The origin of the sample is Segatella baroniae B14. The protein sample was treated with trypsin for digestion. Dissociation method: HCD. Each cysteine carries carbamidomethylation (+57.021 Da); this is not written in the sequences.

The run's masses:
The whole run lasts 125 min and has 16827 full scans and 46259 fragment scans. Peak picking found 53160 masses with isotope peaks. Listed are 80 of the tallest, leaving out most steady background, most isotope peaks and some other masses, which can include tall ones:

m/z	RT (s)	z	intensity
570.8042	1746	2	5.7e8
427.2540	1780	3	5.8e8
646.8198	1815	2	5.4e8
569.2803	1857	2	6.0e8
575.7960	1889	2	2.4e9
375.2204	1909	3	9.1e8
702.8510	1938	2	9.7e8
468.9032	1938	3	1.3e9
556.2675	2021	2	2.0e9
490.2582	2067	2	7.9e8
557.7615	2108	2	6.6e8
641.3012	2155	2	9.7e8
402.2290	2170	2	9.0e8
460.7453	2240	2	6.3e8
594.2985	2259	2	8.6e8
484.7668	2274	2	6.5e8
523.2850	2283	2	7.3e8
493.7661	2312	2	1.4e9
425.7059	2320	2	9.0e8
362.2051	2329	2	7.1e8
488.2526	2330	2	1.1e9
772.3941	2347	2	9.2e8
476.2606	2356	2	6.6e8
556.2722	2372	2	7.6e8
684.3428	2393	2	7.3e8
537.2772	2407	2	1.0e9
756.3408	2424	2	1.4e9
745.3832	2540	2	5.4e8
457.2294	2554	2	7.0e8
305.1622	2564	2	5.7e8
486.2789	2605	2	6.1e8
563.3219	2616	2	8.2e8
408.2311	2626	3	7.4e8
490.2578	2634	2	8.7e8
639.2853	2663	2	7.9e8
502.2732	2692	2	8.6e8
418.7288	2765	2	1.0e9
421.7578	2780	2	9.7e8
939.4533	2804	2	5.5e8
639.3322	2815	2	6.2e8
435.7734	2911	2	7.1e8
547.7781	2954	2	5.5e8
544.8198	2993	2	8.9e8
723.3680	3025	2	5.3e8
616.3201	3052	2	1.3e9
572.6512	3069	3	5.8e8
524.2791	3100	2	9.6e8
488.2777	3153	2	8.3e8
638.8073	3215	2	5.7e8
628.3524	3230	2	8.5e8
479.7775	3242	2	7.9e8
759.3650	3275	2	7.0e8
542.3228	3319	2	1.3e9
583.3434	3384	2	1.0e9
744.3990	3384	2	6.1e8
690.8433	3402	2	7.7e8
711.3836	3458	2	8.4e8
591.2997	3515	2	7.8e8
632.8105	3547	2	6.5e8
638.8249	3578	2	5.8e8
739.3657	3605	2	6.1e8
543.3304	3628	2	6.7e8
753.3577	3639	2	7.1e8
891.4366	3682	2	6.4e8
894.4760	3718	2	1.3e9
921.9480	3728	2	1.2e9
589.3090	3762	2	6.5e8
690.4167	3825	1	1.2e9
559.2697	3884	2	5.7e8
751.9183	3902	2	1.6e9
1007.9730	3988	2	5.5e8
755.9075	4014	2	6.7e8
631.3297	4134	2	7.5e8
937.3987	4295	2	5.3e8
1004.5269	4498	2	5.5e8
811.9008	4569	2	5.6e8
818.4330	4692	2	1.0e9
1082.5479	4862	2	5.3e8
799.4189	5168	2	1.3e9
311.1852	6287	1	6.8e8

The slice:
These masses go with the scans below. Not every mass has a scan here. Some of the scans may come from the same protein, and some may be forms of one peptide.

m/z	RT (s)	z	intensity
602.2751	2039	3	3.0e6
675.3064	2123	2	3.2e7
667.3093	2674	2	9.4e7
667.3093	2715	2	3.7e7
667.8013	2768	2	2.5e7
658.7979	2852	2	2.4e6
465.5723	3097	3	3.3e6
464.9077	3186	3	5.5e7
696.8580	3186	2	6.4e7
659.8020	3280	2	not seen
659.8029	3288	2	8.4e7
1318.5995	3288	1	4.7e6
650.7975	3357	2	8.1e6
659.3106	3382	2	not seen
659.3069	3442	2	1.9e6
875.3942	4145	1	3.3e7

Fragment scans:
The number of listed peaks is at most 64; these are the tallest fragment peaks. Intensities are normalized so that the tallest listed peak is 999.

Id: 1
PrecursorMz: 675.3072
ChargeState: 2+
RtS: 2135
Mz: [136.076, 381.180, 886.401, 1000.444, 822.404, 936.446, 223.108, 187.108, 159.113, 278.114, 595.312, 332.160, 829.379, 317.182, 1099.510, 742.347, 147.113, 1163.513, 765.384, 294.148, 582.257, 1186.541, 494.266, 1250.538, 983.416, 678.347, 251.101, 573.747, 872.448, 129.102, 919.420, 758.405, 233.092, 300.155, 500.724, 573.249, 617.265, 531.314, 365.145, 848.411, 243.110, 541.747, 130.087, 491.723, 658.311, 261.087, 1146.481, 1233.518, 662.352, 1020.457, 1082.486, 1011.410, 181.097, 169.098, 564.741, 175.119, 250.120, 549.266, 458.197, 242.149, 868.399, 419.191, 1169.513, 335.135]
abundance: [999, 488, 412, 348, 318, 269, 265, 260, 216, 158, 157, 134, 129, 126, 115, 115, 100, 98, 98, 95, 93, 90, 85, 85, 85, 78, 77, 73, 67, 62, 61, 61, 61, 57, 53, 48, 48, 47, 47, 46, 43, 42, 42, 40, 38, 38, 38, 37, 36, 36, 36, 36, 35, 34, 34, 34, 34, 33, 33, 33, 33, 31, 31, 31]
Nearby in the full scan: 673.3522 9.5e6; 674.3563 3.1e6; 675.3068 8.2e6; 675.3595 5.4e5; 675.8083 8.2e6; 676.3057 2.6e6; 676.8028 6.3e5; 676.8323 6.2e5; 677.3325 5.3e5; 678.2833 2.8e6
Ranking:
#1 VSYNGSM[+15.9949]TISM[+15.9949]K | 99%
What each peak is: y1 = 147.113; y2 = 294.148; y3 = 381.180; y4 = 494.266; y5 = 595.312; y6 = 742.347; y7 = 829.379; y8 = 886.401; y9 = 1000.444; y9++ = 500.724; y10 = 1163.513; y10++ = 582.257; y11 = 1250.538; b2 = 187.108; y1-H2O = 129.102; y1-NH3 = 130.087; y3-CH4SO = 317.182; y5-CH4SO = 531.314; y6-CH4SO = 678.347; y7-CH4SO = 765.384; y8-CH4SO = 822.404; y9-CH4SO = 936.446; y9-NH3 = 983.416; y9-H2O++ = 491.723; y10-CH4SO = 1099.510; y10-NH3 = 1146.481; y10-H2O++ = 573.249; y10-NH3++ = 573.747; y11-CH4SO = 1186.541; y11-NH3 = 1233.518; y11-NH3++ = 617.265; b2-H2O = 169.098; b3-H2O = 332.160; a2 = 159.113; int. SY-CO = 223.108; int. SY-H2O = 233.092; int. YN-CO = 250.120; int. SY = 251.101; int. YN = 278.114; int. YNG = 335.135; int. SYN = 365.145; imm. Y = 136.076

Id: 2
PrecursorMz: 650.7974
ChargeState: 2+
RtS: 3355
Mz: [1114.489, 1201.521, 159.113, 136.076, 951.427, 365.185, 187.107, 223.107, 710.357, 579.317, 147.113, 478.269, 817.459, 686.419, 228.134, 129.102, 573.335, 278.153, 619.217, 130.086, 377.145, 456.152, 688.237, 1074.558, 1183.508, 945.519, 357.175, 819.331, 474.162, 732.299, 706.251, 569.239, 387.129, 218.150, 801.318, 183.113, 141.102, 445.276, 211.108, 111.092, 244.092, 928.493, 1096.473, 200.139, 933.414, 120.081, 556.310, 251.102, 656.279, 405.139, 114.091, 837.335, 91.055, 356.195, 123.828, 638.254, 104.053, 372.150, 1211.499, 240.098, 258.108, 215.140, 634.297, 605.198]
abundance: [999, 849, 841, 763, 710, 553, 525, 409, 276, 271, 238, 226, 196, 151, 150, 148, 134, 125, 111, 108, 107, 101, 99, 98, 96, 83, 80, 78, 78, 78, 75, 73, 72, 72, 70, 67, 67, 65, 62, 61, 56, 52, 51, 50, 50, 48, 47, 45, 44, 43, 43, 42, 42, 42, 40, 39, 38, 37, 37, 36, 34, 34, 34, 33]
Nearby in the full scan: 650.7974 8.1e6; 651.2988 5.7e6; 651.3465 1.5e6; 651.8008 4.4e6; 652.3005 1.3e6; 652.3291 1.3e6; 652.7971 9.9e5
Relative to scan 1, the neutral mass is about 49.02 Da lighter. Shared peaks include scan 1's b2 and y1. Moved by the same mass: scan 1's y9 to 951.427, y10 to 1114.489, y11 to 1201.521.
Ranking:
#1 VSYN[-17.0265]GSMTISMK | 70%
What each peak is: y1 = 147.113; y2 = 278.153; y3 = 365.185; y4 = 478.269; y5 = 579.317; y6 = 710.357; y9 = 951.427; y10 = 1114.489; y11 = 1201.521; b2 = 187.107; y1-H2O = 129.102; y1-NH3 = 130.086; y9-H2O = 933.414; y10-H2O = 1096.473; y11-H2O = 1183.508; a2 = 159.113; int. TI = 215.140; int. SY-CO = 223.107; int. SY = 251.102; int. SYN[-17.0265]G = 405.139; imm. M = 104.053; imm. Y = 136.076

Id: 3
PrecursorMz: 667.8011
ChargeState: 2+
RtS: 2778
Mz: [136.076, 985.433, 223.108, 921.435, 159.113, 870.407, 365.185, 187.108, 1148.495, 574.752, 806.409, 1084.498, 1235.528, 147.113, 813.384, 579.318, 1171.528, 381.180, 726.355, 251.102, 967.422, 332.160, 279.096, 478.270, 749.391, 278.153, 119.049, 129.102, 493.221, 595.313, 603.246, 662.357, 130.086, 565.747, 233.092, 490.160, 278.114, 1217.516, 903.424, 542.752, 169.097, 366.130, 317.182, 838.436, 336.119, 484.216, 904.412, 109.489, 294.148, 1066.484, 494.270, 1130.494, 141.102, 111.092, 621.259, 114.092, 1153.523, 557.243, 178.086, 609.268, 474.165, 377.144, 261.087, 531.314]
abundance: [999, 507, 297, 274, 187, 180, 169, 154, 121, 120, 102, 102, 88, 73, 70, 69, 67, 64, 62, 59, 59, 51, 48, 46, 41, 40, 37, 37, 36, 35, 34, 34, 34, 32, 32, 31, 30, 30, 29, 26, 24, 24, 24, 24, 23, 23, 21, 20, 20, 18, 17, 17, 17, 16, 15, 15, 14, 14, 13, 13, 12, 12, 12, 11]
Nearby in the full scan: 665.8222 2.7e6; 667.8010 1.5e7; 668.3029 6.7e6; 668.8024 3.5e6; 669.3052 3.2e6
Compared with scan 1, this peptide measures about 15.01 Da lighter. Shared peaks include that scan's b2 and y1. Shifted by that mass, divided by the ion's charge: scan 1's y9 to 985.433, y9++ to 493.221, y10 to 1148.495, y10++ to 574.752, y11 to 1235.528.
Ranking:
#1 VSYN[+0.9840]GSM[+15.9949]TISMK | 95%
What each peak is: y1 = 147.113; y2 = 278.153; y3 = 365.185; y4 = 478.270; y5 = 579.318; y6 = 726.355; y7 = 813.384; y8 = 870.407; y9 = 985.433; y9++ = 493.221; y10 = 1148.495; y10++ = 574.752; y11 = 1235.528; b2 = 187.108; y1-H2O = 129.102; y1-NH3 = 130.086; y6-CH4SO = 662.357; y7-CH4SO = 749.391; y8-CH4SO = 806.409; y9-CH4SO = 921.435; y9-H2O = 967.422; y9-H2O++ = 484.216; y10-CH4SO = 1084.498; y10-H2O = 1130.494; y10-CH4SO++ = 542.752; y10-H2O++ = 565.747; y11-CH4SO = 1171.528; y11-H2O = 1217.516; y11-H2O++ = 609.268; b2-H2O = 169.097; b3-H2O = 332.160; a2 = 159.113; int. SY-CO = 223.108; int. SY-H2O = 233.092; int. SY = 251.102; int. YN[+0.9840] = 279.096; int. YN[+0.9840]G = 336.119; int. SYN[+0.9840] = 366.130; imm. Y = 136.076

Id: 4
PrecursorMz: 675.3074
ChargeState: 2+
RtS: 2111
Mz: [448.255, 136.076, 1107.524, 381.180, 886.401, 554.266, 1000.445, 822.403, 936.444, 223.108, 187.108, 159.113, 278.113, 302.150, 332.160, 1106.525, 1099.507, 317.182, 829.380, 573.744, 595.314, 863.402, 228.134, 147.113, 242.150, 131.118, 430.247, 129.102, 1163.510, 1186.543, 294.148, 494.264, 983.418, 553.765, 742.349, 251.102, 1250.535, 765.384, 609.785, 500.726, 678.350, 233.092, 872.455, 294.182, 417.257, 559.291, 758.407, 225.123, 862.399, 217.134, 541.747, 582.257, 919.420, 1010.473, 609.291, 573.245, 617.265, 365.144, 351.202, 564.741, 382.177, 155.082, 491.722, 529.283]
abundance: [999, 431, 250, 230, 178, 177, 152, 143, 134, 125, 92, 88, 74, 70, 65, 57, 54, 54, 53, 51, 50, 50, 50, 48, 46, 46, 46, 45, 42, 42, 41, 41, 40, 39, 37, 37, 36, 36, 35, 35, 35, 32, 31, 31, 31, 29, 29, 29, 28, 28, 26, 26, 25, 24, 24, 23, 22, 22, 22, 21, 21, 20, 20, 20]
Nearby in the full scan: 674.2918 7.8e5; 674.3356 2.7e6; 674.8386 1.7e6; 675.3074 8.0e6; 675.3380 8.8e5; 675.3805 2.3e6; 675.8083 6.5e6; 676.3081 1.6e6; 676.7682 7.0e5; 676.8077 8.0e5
The same precursor as scan 1 and at about the same time. Shared peaks include that scan's y6, y7, y8, y9, y9++, y10, y10++ and y11.
Ranking:
#1 VSYNGSM[+15.9949]TISM[+15.9949]K | 99%
What each peak is: y1 = 147.113; y2 = 294.148; y3 = 381.180; y4 = 494.264; y5 = 595.314; y6 = 742.349; y7 = 829.380; y8 = 886.401; y9 = 1000.445; y9++ = 500.726; y10 = 1163.510; y10++ = 582.257; y11 = 1250.535; b2 = 187.108; y1-H2O = 129.102; y3-CH4SO = 317.182; y6-CH4SO = 678.350; y7-CH4SO = 765.384; y8-CH4SO = 822.403; y9-CH4SO = 936.444; y9-NH3 = 983.418; y9-H2O++ = 491.722; y10-CH4SO = 1099.507; y10-NH3++ = 573.744; y11-CH4SO = 1186.543; y11-NH3++ = 617.265; b3-H2O = 332.160; a2 = 159.113; int. SYN = 365.144; imm. Y = 136.076

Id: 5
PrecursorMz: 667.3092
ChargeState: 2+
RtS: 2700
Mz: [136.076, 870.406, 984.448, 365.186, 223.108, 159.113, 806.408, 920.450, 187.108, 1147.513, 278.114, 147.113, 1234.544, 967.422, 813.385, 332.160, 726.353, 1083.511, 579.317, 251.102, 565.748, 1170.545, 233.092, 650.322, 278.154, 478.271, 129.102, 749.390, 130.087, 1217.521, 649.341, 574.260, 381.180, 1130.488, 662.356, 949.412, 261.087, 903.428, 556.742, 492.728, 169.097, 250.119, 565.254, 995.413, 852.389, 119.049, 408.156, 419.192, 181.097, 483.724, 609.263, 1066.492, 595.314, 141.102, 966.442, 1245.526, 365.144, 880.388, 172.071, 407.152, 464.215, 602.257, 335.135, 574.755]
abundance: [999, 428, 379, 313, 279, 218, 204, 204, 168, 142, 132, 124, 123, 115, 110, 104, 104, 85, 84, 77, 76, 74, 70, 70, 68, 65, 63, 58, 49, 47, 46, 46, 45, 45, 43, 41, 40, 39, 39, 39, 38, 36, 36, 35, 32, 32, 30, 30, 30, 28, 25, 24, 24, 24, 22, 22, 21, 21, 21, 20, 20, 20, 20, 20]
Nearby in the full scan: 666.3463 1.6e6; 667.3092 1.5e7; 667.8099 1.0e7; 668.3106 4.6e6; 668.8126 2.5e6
Relative to scan 1, the neutral mass is about 16.00 Da lighter. Recurring here: that scan's b2 and y1. Moved by the same mass: scan 1's y2 to 278.154, y3 to 365.186, y4 to 478.271, y5 to 579.317, y6 to 726.353.
Ranking:
#1 VSYNGSM[+15.9949]TISMK | 99%
What each peak is: y1 = 147.113; y2 = 278.154; y3 = 365.186; y4 = 478.271; y5 = 579.317; y6 = 726.353; y7 = 813.385; y8 = 870.406; y9 = 984.448; y9++ = 492.728; y10 = 1147.513; y10++ = 574.260; y11 = 1234.544; b2 = 187.108; b4 = 464.215; y1-H2O = 129.102; y1-NH3 = 130.087; y6-CH4SO = 662.356; y7-CH4SO = 749.390; y8-CH4SO = 806.408; y8-H2O = 852.389; y9-CH4SO = 920.450; y9-H2O = 966.442; y9-NH3 = 967.422; y9-H2O++ = 483.724; y10-CH4SO = 1083.511; y10-NH3 = 1130.488; y10-H2O++ = 565.254; y10-NH3++ = 565.748; y11-CH4SO = 1170.545; y11-NH3 = 1217.521; y11-NH3++ = 609.263; b2-H2O = 169.097; b3-H2O = 332.160; a2 = 159.113; int. NG = 172.071; int. SY-CO = 223.108; int. SY-H2O = 233.092; int. YN-CO = 250.119; int. SY = 251.102; int. YN = 278.114; int. YNG = 335.135; int. SYN = 365.144; imm. Y = 136.076

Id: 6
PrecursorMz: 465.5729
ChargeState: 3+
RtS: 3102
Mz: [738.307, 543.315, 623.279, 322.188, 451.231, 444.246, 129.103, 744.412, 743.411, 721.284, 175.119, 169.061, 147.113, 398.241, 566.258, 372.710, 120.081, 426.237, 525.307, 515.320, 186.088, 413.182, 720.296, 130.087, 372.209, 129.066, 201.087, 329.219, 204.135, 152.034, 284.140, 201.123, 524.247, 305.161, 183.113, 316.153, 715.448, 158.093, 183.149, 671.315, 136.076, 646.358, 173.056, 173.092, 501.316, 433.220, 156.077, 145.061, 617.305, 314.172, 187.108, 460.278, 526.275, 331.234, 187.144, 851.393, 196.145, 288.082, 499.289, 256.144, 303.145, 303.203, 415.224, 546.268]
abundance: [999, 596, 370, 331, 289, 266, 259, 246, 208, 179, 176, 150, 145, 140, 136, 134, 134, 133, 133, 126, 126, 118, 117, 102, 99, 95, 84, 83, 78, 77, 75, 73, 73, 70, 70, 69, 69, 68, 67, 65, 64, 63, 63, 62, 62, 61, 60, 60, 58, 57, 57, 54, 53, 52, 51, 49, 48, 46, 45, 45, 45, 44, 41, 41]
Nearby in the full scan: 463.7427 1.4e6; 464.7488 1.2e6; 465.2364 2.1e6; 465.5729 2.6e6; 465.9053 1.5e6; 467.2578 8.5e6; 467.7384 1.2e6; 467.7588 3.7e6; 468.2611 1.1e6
Ranking:
#1 KTVDVLN[+0.9840]GDEFR via the M+1 peak | 90%
What each peak is: y1 = 175.119; y2 = 322.188; y3 = 451.231; y4 = 566.258; y5 = 623.279; y6 = 738.307; y7 = 851.393; b3 = 329.219; b4 = 444.246; b5 = 543.315; y1-NH3 = 158.093; y2-NH3 = 305.161; y3-H2O = 433.220; y6-H2O = 720.296; y6-NH3 = 721.284; y9-H2O++ = 524.247; b4-H2O = 426.237; b5-H2O = 525.307; a5 = 515.320; int. N[+0.9840]G-CO = 145.061; int. N[+0.9840]G = 173.056; int. TV-H2O = 183.113; int. TV = 201.123; int. N[+0.9840]GD = 288.082; int. VDV = 314.172; int. TVD = 316.153; imm. F = 120.081

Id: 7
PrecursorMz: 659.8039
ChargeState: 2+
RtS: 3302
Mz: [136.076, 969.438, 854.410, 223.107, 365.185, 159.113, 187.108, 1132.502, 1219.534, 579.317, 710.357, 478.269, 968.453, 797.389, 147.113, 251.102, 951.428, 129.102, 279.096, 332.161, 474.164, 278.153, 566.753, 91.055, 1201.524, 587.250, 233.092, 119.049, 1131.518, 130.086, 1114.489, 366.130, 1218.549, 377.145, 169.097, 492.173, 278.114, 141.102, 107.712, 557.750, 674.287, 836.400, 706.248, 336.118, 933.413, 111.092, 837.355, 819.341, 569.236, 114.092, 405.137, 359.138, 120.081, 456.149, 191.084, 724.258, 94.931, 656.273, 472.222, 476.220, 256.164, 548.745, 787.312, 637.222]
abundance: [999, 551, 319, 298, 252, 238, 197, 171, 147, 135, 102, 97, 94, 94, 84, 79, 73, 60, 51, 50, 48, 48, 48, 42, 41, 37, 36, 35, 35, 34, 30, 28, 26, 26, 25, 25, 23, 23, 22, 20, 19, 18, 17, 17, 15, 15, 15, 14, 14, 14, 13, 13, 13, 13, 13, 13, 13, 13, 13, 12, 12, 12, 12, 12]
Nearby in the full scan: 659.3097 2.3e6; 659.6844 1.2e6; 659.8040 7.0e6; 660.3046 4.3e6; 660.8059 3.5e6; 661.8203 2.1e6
Against scan 3, this peptide measures about 15.99 Da lighter. Recurring here: scan 3's b2, y1, y2, y3, y4 and y5. Shifted by that mass: that scan's y6 to 710.357, y7 to 797.389, y8 to 854.410, y9 to 969.438, y10 to 1132.502.
Ranking:
#1 VSYN[+0.9840]GSMTISMK | 99%
What each peak is: y1 = 147.113; y2 = 278.153; y3 = 365.185; y4 = 478.269; y5 = 579.317; y6 = 710.357; y7 = 797.389; y8 = 854.410; y9 = 969.438; y10 = 1132.502; y10++ = 566.753; y11 = 1219.534; b2 = 187.108; y1-H2O = 129.102; y1-NH3 = 130.086; y8-H2O = 836.400; y9-H2O = 951.428; y9-H2O++ = 476.220; y10-H2O = 1114.489; y10-H2O++ = 557.750; y11-H2O = 1201.524; b2-H2O = 169.097; b3-H2O = 332.161; a2 = 159.113; int. SY-CO = 223.107; int. SY-H2O = 233.092; int. SY = 251.102; int. YN[+0.9840] = 279.096; int. YN[+0.9840]G = 336.118; int. SYN[+0.9840] = 366.130; int. GSMT = 377.145; imm. Y = 136.076

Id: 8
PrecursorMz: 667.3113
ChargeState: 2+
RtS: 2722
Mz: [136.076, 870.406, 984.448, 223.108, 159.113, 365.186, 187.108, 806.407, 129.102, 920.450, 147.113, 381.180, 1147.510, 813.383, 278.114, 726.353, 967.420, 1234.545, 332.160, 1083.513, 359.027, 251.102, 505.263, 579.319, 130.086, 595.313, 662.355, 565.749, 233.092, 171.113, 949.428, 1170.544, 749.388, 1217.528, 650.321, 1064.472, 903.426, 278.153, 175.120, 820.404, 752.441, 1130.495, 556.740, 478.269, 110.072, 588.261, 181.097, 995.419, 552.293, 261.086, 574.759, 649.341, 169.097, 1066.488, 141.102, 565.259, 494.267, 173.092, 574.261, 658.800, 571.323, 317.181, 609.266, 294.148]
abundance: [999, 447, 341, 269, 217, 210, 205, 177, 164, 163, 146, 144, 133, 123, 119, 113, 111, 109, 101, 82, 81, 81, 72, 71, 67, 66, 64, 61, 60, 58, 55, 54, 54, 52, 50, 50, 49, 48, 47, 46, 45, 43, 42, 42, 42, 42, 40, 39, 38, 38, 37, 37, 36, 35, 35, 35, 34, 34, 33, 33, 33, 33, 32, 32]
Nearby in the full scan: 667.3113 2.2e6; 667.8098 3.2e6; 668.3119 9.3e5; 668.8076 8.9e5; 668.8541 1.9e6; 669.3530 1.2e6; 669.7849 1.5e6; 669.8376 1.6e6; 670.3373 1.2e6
The same precursor as scan 5 and at about the same time. The peaks in common include scan 5's y5, y6, y7, y8, y9, y10, y10++ and y11.
Ranking:
#1 VSYNGSM[+15.9949]TISMK | 80%
#2 VSYNGSMTISM[+15.9949]K | 15%
Same sequence; the site is what is uncertain.
What each peak is, assuming the first: y1 = 147.113; y2 = 278.153; y3 = 365.186; y4 = 478.269; y5 = 579.319; y6 = 726.353; y7 = 813.383; y8 = 870.406; y9 = 984.448; y10 = 1147.510; y10++ = 574.261; y11 = 1234.545; b2 = 187.108; y1-H2O = 129.102; y1-NH3 = 130.086; y6-CH4SO = 662.355; y7-CH4SO = 749.388; y8-CH4SO = 806.407; y9-CH4SO = 920.450; y9-NH3 = 967.420; y10-CH4SO = 1083.513; y10-NH3 = 1130.495; y10-H2O++ = 565.259; y10-NH3++ = 565.749; y11-CH4SO = 1170.544; y11-NH3 = 1217.528; y11-NH3++ = 609.266; b2-H2O = 169.097; b3-H2O = 332.160; a2 = 159.113; parent-NH3++ = 658.800; int. SY-CO = 223.108; int. SY-H2O = 233.092; int. SY = 251.102; int. YN = 278.114; imm. Y = 136.076; y10++ iso1 = 574.759

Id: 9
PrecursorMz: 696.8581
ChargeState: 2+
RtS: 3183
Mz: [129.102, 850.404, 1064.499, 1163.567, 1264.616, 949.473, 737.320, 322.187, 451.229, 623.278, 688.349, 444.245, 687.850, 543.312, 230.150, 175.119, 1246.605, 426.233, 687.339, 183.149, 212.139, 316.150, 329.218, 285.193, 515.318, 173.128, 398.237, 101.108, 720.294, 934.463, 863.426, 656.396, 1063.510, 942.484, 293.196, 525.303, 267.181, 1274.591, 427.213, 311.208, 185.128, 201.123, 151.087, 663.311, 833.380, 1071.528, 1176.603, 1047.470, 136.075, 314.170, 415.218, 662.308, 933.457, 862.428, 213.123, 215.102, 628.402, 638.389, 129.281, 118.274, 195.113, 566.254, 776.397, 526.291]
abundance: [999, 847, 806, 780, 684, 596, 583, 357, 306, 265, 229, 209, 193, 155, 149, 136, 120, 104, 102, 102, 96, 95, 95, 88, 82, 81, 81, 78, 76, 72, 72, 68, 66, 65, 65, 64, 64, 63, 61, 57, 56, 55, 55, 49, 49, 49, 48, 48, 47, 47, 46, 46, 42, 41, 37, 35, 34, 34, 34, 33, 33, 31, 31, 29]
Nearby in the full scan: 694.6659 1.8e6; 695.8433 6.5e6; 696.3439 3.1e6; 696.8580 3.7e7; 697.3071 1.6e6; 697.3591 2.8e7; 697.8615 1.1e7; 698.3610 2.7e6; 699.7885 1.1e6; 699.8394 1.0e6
Ranking:
#1 KTVDVLNGDEFR | 99%
What each peak is: y1 = 175.119; y2 = 322.187; y3 = 451.229; y4 = 566.254; y5 = 623.278; y6 = 737.320; y7 = 850.404; y8 = 949.473; y9 = 1064.499; y10 = 1163.567; y11 = 1264.616; b2 = 230.150; b3 = 329.218; b4 = 444.245; b5 = 543.312; b6 = 656.396; b9 = 942.484; b10 = 1071.528; y6-NH3 = 720.294; y7-NH3 = 833.380; y9-NH3 = 1047.470; y11-H2O = 1246.605; b2-H2O = 212.139; b2-NH3 = 213.123; b3-H2O = 311.208; b4-H2O = 426.233; b5-H2O = 525.303; b5-NH3 = 526.291; b6-H2O = 638.389; a1 = 101.108; a5 = 515.318; a6 = 628.402; parent-H2O++ = 687.850; parent-NH3++ = 688.349; int. TV-CO = 173.128; int. TV = 201.123; int. VD = 215.102; int. VDV = 314.170; int. TVD = 316.150; int. TVDV = 415.218

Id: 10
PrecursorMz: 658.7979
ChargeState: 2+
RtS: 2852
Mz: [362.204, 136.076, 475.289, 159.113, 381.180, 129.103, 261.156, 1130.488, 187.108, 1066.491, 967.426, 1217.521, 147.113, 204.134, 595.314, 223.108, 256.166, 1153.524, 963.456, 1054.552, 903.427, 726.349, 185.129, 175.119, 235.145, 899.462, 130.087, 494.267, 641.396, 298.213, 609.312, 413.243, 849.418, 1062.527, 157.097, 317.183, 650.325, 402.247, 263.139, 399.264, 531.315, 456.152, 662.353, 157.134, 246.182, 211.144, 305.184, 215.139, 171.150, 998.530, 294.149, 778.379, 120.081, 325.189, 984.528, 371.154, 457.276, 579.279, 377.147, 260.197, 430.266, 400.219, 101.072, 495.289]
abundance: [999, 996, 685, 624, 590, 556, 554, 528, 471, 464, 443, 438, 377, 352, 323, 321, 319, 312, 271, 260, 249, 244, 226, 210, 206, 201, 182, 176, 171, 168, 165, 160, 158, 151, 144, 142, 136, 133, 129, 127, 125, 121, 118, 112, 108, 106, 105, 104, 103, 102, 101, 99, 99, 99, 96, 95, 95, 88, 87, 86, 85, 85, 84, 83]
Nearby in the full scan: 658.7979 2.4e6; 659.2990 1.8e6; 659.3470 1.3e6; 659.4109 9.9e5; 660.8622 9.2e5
Against scan 5, the neutral mass is about 17.02 Da lighter. Shared peaks include scan 5's b2, y1 and y6. Shifted by that mass: that scan's y9 to 967.426, y10 to 1130.488, y11 to 1217.521.
Ranking:
#1 VSYN[-17.0265]GSMTISM[+15.9949]K | 70%
What each peak is: y1 = 147.113; y2 = 294.149; y3 = 381.180; y4 = 494.267; y5 = 595.314; y6 = 726.349; y9 = 967.426; y10 = 1130.488; y11 = 1217.521; b2 = 187.108; y1-H2O = 129.103; y1-NH3 = 130.087; y3-CH4SO = 317.183; y4-CH4SO = 430.266; y5-CH4SO = 531.315; y6-CH4SO = 662.353; y9-CH4SO = 903.427; y10-CH4SO = 1066.491; y11-CH4SO = 1153.524; a2 = 159.113; int. GSMT = 377.147; imm. Y = 136.076

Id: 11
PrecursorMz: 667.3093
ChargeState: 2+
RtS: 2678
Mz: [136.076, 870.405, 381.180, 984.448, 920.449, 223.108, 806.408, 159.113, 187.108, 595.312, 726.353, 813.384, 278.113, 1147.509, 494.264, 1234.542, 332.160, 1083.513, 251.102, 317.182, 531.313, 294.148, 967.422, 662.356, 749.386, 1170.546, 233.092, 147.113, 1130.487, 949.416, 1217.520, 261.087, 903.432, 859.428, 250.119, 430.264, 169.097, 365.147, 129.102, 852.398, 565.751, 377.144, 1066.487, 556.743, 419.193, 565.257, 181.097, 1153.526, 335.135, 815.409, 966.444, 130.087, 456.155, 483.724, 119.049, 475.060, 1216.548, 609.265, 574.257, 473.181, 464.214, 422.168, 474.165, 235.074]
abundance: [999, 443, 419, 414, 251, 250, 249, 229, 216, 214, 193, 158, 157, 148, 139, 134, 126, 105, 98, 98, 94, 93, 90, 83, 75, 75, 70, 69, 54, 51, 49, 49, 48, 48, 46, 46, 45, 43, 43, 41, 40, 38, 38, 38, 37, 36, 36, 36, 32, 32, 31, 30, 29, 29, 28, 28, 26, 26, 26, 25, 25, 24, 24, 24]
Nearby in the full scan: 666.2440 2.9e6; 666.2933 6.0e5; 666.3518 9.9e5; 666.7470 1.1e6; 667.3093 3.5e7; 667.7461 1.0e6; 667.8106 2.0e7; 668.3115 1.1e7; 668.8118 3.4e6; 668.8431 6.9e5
Same precursor as scan 5 and at about the same time. A modification may sit on another residue here, which would move the fragments between the two sites. Recurring here: that scan's y1, y6, y7, y8, y9, y10, y10++ and y11.
Ranking:
#1 VSYNGSMTISM[+15.9949]K | 99%
What each peak is: y1 = 147.113; y2 = 294.148; y3 = 381.180; y4 = 494.264; y5 = 595.312; y6 = 726.353; y7 = 813.384; y8 = 870.405; y9 = 984.448; y10 = 1147.509; y10++ = 574.257; y11 = 1234.542; b2 = 187.108; b4 = 464.214; y1-H2O = 129.102; y1-NH3 = 130.087; y3-CH4SO = 317.182; y4-CH4SO = 430.264; y5-CH4SO = 531.313; y6-CH4SO = 662.356; y7-CH4SO = 749.386; y8-CH4SO = 806.408; y8-H2O = 852.398; y9-CH4SO = 920.449; y9-H2O = 966.444; y9-NH3 = 967.422; y9-H2O++ = 483.724; y10-CH4SO = 1083.513; y10-NH3 = 1130.487; y10-H2O++ = 565.257; y10-NH3++ = 565.751; y11-CH4SO = 1170.546; y11-NH3 = 1217.520; y11-NH3++ = 609.265; b2-H2O = 169.097; b3-H2O = 332.160; a2 = 159.113; int. SY-CO = 223.108; int. SY-H2O = 233.092; int. SM[+15.9949] = 235.074; int. YN-CO = 250.119; int. SY = 251.102; int. YN = 278.113; int. YNG = 335.135; int. SYN = 365.147; int. SYNG = 422.168; imm. Y = 136.076

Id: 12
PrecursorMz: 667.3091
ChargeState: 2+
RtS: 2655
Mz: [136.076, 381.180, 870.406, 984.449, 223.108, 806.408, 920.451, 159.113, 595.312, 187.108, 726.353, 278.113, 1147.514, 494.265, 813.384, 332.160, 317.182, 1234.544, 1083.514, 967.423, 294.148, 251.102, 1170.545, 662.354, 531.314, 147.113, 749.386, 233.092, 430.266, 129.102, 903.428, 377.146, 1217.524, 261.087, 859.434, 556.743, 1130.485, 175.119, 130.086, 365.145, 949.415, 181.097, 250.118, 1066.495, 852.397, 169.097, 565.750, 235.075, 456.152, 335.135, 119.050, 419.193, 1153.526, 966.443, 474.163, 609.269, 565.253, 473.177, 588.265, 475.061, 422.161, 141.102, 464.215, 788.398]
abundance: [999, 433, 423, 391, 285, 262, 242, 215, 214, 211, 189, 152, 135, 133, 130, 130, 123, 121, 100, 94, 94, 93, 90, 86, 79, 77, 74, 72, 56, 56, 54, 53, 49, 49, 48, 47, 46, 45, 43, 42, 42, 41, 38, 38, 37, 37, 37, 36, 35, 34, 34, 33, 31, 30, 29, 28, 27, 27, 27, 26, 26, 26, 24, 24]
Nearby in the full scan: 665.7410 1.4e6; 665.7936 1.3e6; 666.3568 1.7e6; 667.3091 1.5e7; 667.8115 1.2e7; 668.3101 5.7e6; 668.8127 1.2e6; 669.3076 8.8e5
The same precursor as scan 5. A modification may sit on another residue here, which would move the fragments between the two sites. Shared peaks include that scan's b4, y1, y6, y7, y8, y9, y10 and y11.
Ranking:
#1 VSYNGSMTISM[+15.9949]K | 99%
What each peak is: y1 = 147.113; y2 = 294.148; y3 = 381.180; y4 = 494.265; y5 = 595.312; y6 = 726.353; y7 = 813.384; y8 = 870.406; y9 = 984.449; y10 = 1147.514; y11 = 1234.544; b2 = 187.108; b4 = 464.215; y1-H2O = 129.102; y1-NH3 = 130.086; y3-CH4SO = 317.182; y4-CH4SO = 430.266; y5-CH4SO = 531.314; y6-CH4SO = 662.354; y7-CH4SO = 749.386; y8-CH4SO = 806.408; y8-H2O = 852.397; y9-CH4SO = 920.451; y9-H2O = 966.443; y9-NH3 = 967.423; y10-CH4SO = 1083.514; y10-NH3 = 1130.485; y10-H2O++ = 565.253; y10-NH3++ = 565.750; y11-CH4SO = 1170.545; y11-NH3 = 1217.524; b2-H2O = 169.097; b3-H2O = 332.160; a2 = 159.113; int. SY-CO = 223.108; int. SY-H2O = 233.092; int. SM[+15.9949] = 235.075; int. YN-CO = 250.118; int. SY = 251.102; int. YN = 278.113; int. YNG = 335.135; int. SYN = 365.145; imm. Y = 136.076

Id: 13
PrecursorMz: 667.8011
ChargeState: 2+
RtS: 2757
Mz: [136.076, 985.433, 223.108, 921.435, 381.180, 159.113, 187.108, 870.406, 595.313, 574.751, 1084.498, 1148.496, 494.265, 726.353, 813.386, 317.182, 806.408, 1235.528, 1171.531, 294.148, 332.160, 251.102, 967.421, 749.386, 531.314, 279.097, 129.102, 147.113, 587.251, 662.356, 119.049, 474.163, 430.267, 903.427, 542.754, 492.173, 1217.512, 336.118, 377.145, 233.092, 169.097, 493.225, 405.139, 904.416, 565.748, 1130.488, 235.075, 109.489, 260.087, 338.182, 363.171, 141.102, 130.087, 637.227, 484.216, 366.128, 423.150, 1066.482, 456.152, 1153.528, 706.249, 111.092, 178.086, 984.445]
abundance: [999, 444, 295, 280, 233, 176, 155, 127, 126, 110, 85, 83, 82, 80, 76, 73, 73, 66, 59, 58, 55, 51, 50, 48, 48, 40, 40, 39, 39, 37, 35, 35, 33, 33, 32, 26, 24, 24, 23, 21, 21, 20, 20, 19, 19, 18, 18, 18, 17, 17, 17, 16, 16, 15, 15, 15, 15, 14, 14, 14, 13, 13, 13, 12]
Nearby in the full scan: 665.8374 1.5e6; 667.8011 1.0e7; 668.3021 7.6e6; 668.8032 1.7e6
The same precursor as scan 3 and at about the same time. A modification may sit on another residue here, which would move the fragments between the two sites. The peaks in common include scan 3's y6, y7, y8, y9, y9++, y10, y10++ and y11.
Ranking:
#1 VSYN[+0.9840]GSMTISM[+15.9949]K | 99%
What each peak is: y1 = 147.113; y2 = 294.148; y3 = 381.180; y4 = 494.265; y5 = 595.313; y6 = 726.353; y7 = 813.386; y8 = 870.406; y9 = 985.433; y9++ = 493.225; y10 = 1148.496; y10++ = 574.751; y11 = 1235.528; b2 = 187.108; y1-H2O = 129.102; y1-NH3 = 130.087; y3-CH4SO = 317.182; y3-H2O = 363.171; y4-CH4SO = 430.267; y5-CH4SO = 531.314; y6-CH4SO = 662.356; y7-CH4SO = 749.386; y8-CH4SO = 806.408; y9-CH4SO = 921.435; y9-H2O = 967.421; y9-H2O++ = 484.216; y10-CH4SO = 1084.498; y10-H2O = 1130.488; y10-CH4SO++ = 542.754; y10-H2O++ = 565.748; y11-CH4SO = 1171.531; y11-H2O = 1217.512; b2-H2O = 169.097; b3-H2O = 332.160; a2 = 159.113; int. SY-CO = 223.108; int. SY-H2O = 233.092; int. SM[+15.9949] = 235.075; int. SY = 251.102; int. N[+0.9840]GS = 260.087; int. YN[+0.9840] = 279.097; int. YN[+0.9840]G = 336.118; int. SYN[+0.9840] = 366.128; int. SYN[+0.9840]G = 423.150; imm. Y = 136.076

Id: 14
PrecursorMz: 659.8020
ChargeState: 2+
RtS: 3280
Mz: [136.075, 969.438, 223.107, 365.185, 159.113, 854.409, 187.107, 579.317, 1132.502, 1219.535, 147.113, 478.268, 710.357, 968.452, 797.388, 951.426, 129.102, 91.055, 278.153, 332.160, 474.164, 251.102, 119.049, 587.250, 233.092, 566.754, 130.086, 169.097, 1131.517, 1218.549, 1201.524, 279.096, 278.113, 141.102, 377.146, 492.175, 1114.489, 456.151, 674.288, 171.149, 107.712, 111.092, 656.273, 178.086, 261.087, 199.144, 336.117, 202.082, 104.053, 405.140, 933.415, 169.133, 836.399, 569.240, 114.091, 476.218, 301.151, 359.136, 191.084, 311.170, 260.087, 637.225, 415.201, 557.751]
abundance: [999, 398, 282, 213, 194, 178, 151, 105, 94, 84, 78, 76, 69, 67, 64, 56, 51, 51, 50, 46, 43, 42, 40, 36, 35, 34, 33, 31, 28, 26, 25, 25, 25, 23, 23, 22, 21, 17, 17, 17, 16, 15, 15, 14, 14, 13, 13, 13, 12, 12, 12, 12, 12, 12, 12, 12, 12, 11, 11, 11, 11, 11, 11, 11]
The same precursor as scan 7 and at about the same time. The peaks in common include scan 7's y5, y6, y7, y8, y9, y10, y10++ and y11.
Ranking:
#1 VSYN[+0.9840]GSMTISMK | 99%
What each peak is: y1 = 147.113; y2 = 278.153; y3 = 365.185; y4 = 478.268; y5 = 579.317; y6 = 710.357; y7 = 797.388; y8 = 854.409; y9 = 969.438; y10 = 1132.502; y10++ = 566.754; y11 = 1219.535; b2 = 187.107; y1-H2O = 129.102; y1-NH3 = 130.086; y8-H2O = 836.399; y9-H2O = 951.426; y9-H2O++ = 476.218; y10-H2O = 1114.489; y10-H2O++ = 557.751; y11-H2O = 1201.524; b2-H2O = 169.097; b3-H2O = 332.160; a2 = 159.113; int. SY-CO = 223.107; int. SY-H2O = 233.092; int. SY = 251.102; int. N[+0.9840]GS = 260.087; int. YN[+0.9840] = 279.096; int. YN[+0.9840]G = 336.117; int. GSMT = 377.146; imm. M = 104.053; imm. Y = 136.075

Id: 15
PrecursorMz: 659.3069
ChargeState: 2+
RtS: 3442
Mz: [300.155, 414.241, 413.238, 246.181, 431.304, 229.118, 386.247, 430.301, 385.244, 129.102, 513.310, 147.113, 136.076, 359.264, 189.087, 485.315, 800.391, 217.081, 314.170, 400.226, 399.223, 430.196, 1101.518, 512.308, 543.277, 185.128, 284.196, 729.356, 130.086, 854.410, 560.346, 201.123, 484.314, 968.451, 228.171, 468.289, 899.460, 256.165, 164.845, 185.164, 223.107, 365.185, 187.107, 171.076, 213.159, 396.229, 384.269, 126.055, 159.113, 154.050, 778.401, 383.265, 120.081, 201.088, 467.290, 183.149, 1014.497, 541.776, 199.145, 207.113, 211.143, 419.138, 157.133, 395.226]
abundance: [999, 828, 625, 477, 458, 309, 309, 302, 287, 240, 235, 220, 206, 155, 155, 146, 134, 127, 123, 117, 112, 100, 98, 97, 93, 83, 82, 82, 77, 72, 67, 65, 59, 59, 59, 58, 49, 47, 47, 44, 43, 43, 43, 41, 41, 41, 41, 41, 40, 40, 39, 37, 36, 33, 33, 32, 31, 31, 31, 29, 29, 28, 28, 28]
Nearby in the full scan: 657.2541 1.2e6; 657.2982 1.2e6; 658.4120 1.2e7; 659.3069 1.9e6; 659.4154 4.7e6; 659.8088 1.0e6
Relative to scan 14, this peptide measures about 0.99 Da lighter. The peaks in common include scan 14's b2, y1, y3 and y8. Moved by the same mass: that scan's y9 to 968.451.
Ranking:
#1 VSYNGSMTISMK | 90%
What each peak is: y1 = 147.113; y3 = 365.185; y8 = 854.410; y9 = 968.451; b2 = 187.107; y1-H2O = 129.102; y1-NH3 = 130.086; a2 = 159.113; imm. Y = 136.076

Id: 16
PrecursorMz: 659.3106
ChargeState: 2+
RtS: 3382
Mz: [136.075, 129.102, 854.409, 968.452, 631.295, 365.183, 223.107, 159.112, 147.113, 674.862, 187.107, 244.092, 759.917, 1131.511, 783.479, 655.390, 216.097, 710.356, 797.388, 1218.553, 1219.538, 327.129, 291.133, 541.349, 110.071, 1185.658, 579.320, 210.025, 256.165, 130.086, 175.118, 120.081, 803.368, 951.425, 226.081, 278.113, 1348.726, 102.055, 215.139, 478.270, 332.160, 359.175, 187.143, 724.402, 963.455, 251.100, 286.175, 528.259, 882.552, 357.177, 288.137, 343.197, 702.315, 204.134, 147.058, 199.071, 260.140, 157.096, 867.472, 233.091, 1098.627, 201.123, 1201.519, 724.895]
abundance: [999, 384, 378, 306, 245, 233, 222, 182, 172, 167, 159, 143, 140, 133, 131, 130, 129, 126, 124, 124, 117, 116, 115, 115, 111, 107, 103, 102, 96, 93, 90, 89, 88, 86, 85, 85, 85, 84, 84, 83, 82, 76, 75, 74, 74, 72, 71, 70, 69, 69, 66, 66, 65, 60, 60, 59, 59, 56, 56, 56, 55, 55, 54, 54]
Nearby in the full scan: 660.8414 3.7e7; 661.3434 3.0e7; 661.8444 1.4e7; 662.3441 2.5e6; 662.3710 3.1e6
Same precursor as scan 15. Recurring here: scan 15's b2, y1, y3, y8 and y9.
Ranking:
#1 VSYNGSMTISMK | 99%
What each peak is: y1 = 147.113; y3 = 365.183; y4 = 478.270; y5 = 579.320; y6 = 710.356; y7 = 797.388; y8 = 854.409; y9 = 968.452; y10 = 1131.511; y11 = 1218.553; b2 = 187.107; y1-H2O = 129.102; y1-NH3 = 130.086; y2-H2O = 260.140; y9-NH3 = 951.425; y11-NH3 = 1201.519; b3-H2O = 332.160; a2 = 159.112; int. TI-CO = 187.143; int. IS = 201.123; int. TI = 215.139; int. SY-CO = 223.107; int. SY-H2O = 233.091; int. SY = 251.100; int. YN = 278.113; imm. Y = 136.075
Likely interfering peptide: NETIAVYSSEVKNPVAVR, charge 3, m/z 659.35; its peaks: y1 = 175.118; b2 = 244.092; y6 = 655.390; y7 = 783.479; y8 = 882.552; y10 = 1098.627; y11 = 1185.658; y12 = 1348.726

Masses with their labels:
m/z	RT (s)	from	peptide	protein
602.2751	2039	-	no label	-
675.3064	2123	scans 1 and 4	VSYNGSM[+15.9949]TISM[+15.9949]K	Outer membrane protein (D8DXY3)
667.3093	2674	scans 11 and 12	VSYNGSMTISM[+15.9949]K	Outer membrane protein (D8DXY3)
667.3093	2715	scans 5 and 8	VSYNGSM[+15.9949]TISMK	Outer membrane protein (D8DXY3)
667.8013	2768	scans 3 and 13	VSYN[+0.9840]GSMTISM[+15.9949]K	Outer membrane protein (D8DXY3)
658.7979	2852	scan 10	VSYN[-17.0265]GSMTISM[+15.9949]K (uncertain)	Outer membrane protein (D8DXY3), if the peptide is right
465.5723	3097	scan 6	KTVDVLN[+0.9840]GDEFR via the M+1 peak	Outer membrane protein (D8DXY3)
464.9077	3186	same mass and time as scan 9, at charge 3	KTVDVLNGDEFR	Outer membrane protein (D8DXY3)
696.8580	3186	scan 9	KTVDVLNGDEFR	Outer membrane protein (D8DXY3)
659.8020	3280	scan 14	VSYN[+0.9840]GSMTISMK	Outer membrane protein (D8DXY3)
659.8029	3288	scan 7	VSYN[+0.9840]GSMTISMK	Outer membrane protein (D8DXY3)
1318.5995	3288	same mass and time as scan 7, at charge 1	VSYN[+0.9840]GSMTISMK	Outer membrane protein (D8DXY3)
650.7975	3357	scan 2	VSYN[-17.0265]GSMTISMK (uncertain)	Outer membrane protein (D8DXY3), if the peptide is right
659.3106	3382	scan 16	VSYNGSMTISMK	Outer membrane protein (D8DXY3)
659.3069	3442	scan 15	VSYNGSMTISMK	Outer membrane protein (D8DXY3)
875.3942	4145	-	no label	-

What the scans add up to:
- Scans 1, 3, 4, 5, 6, 7, 8, 9, 11, 12, 13, 14, 15 and 16: 2 peptides of Outer membrane protein (PBR_0332, D8DXY3, Segatella baroniae). These scans cover residues 247-258 and 260-271 of its 1030 residues. Scans 2 and 10 may belong here too.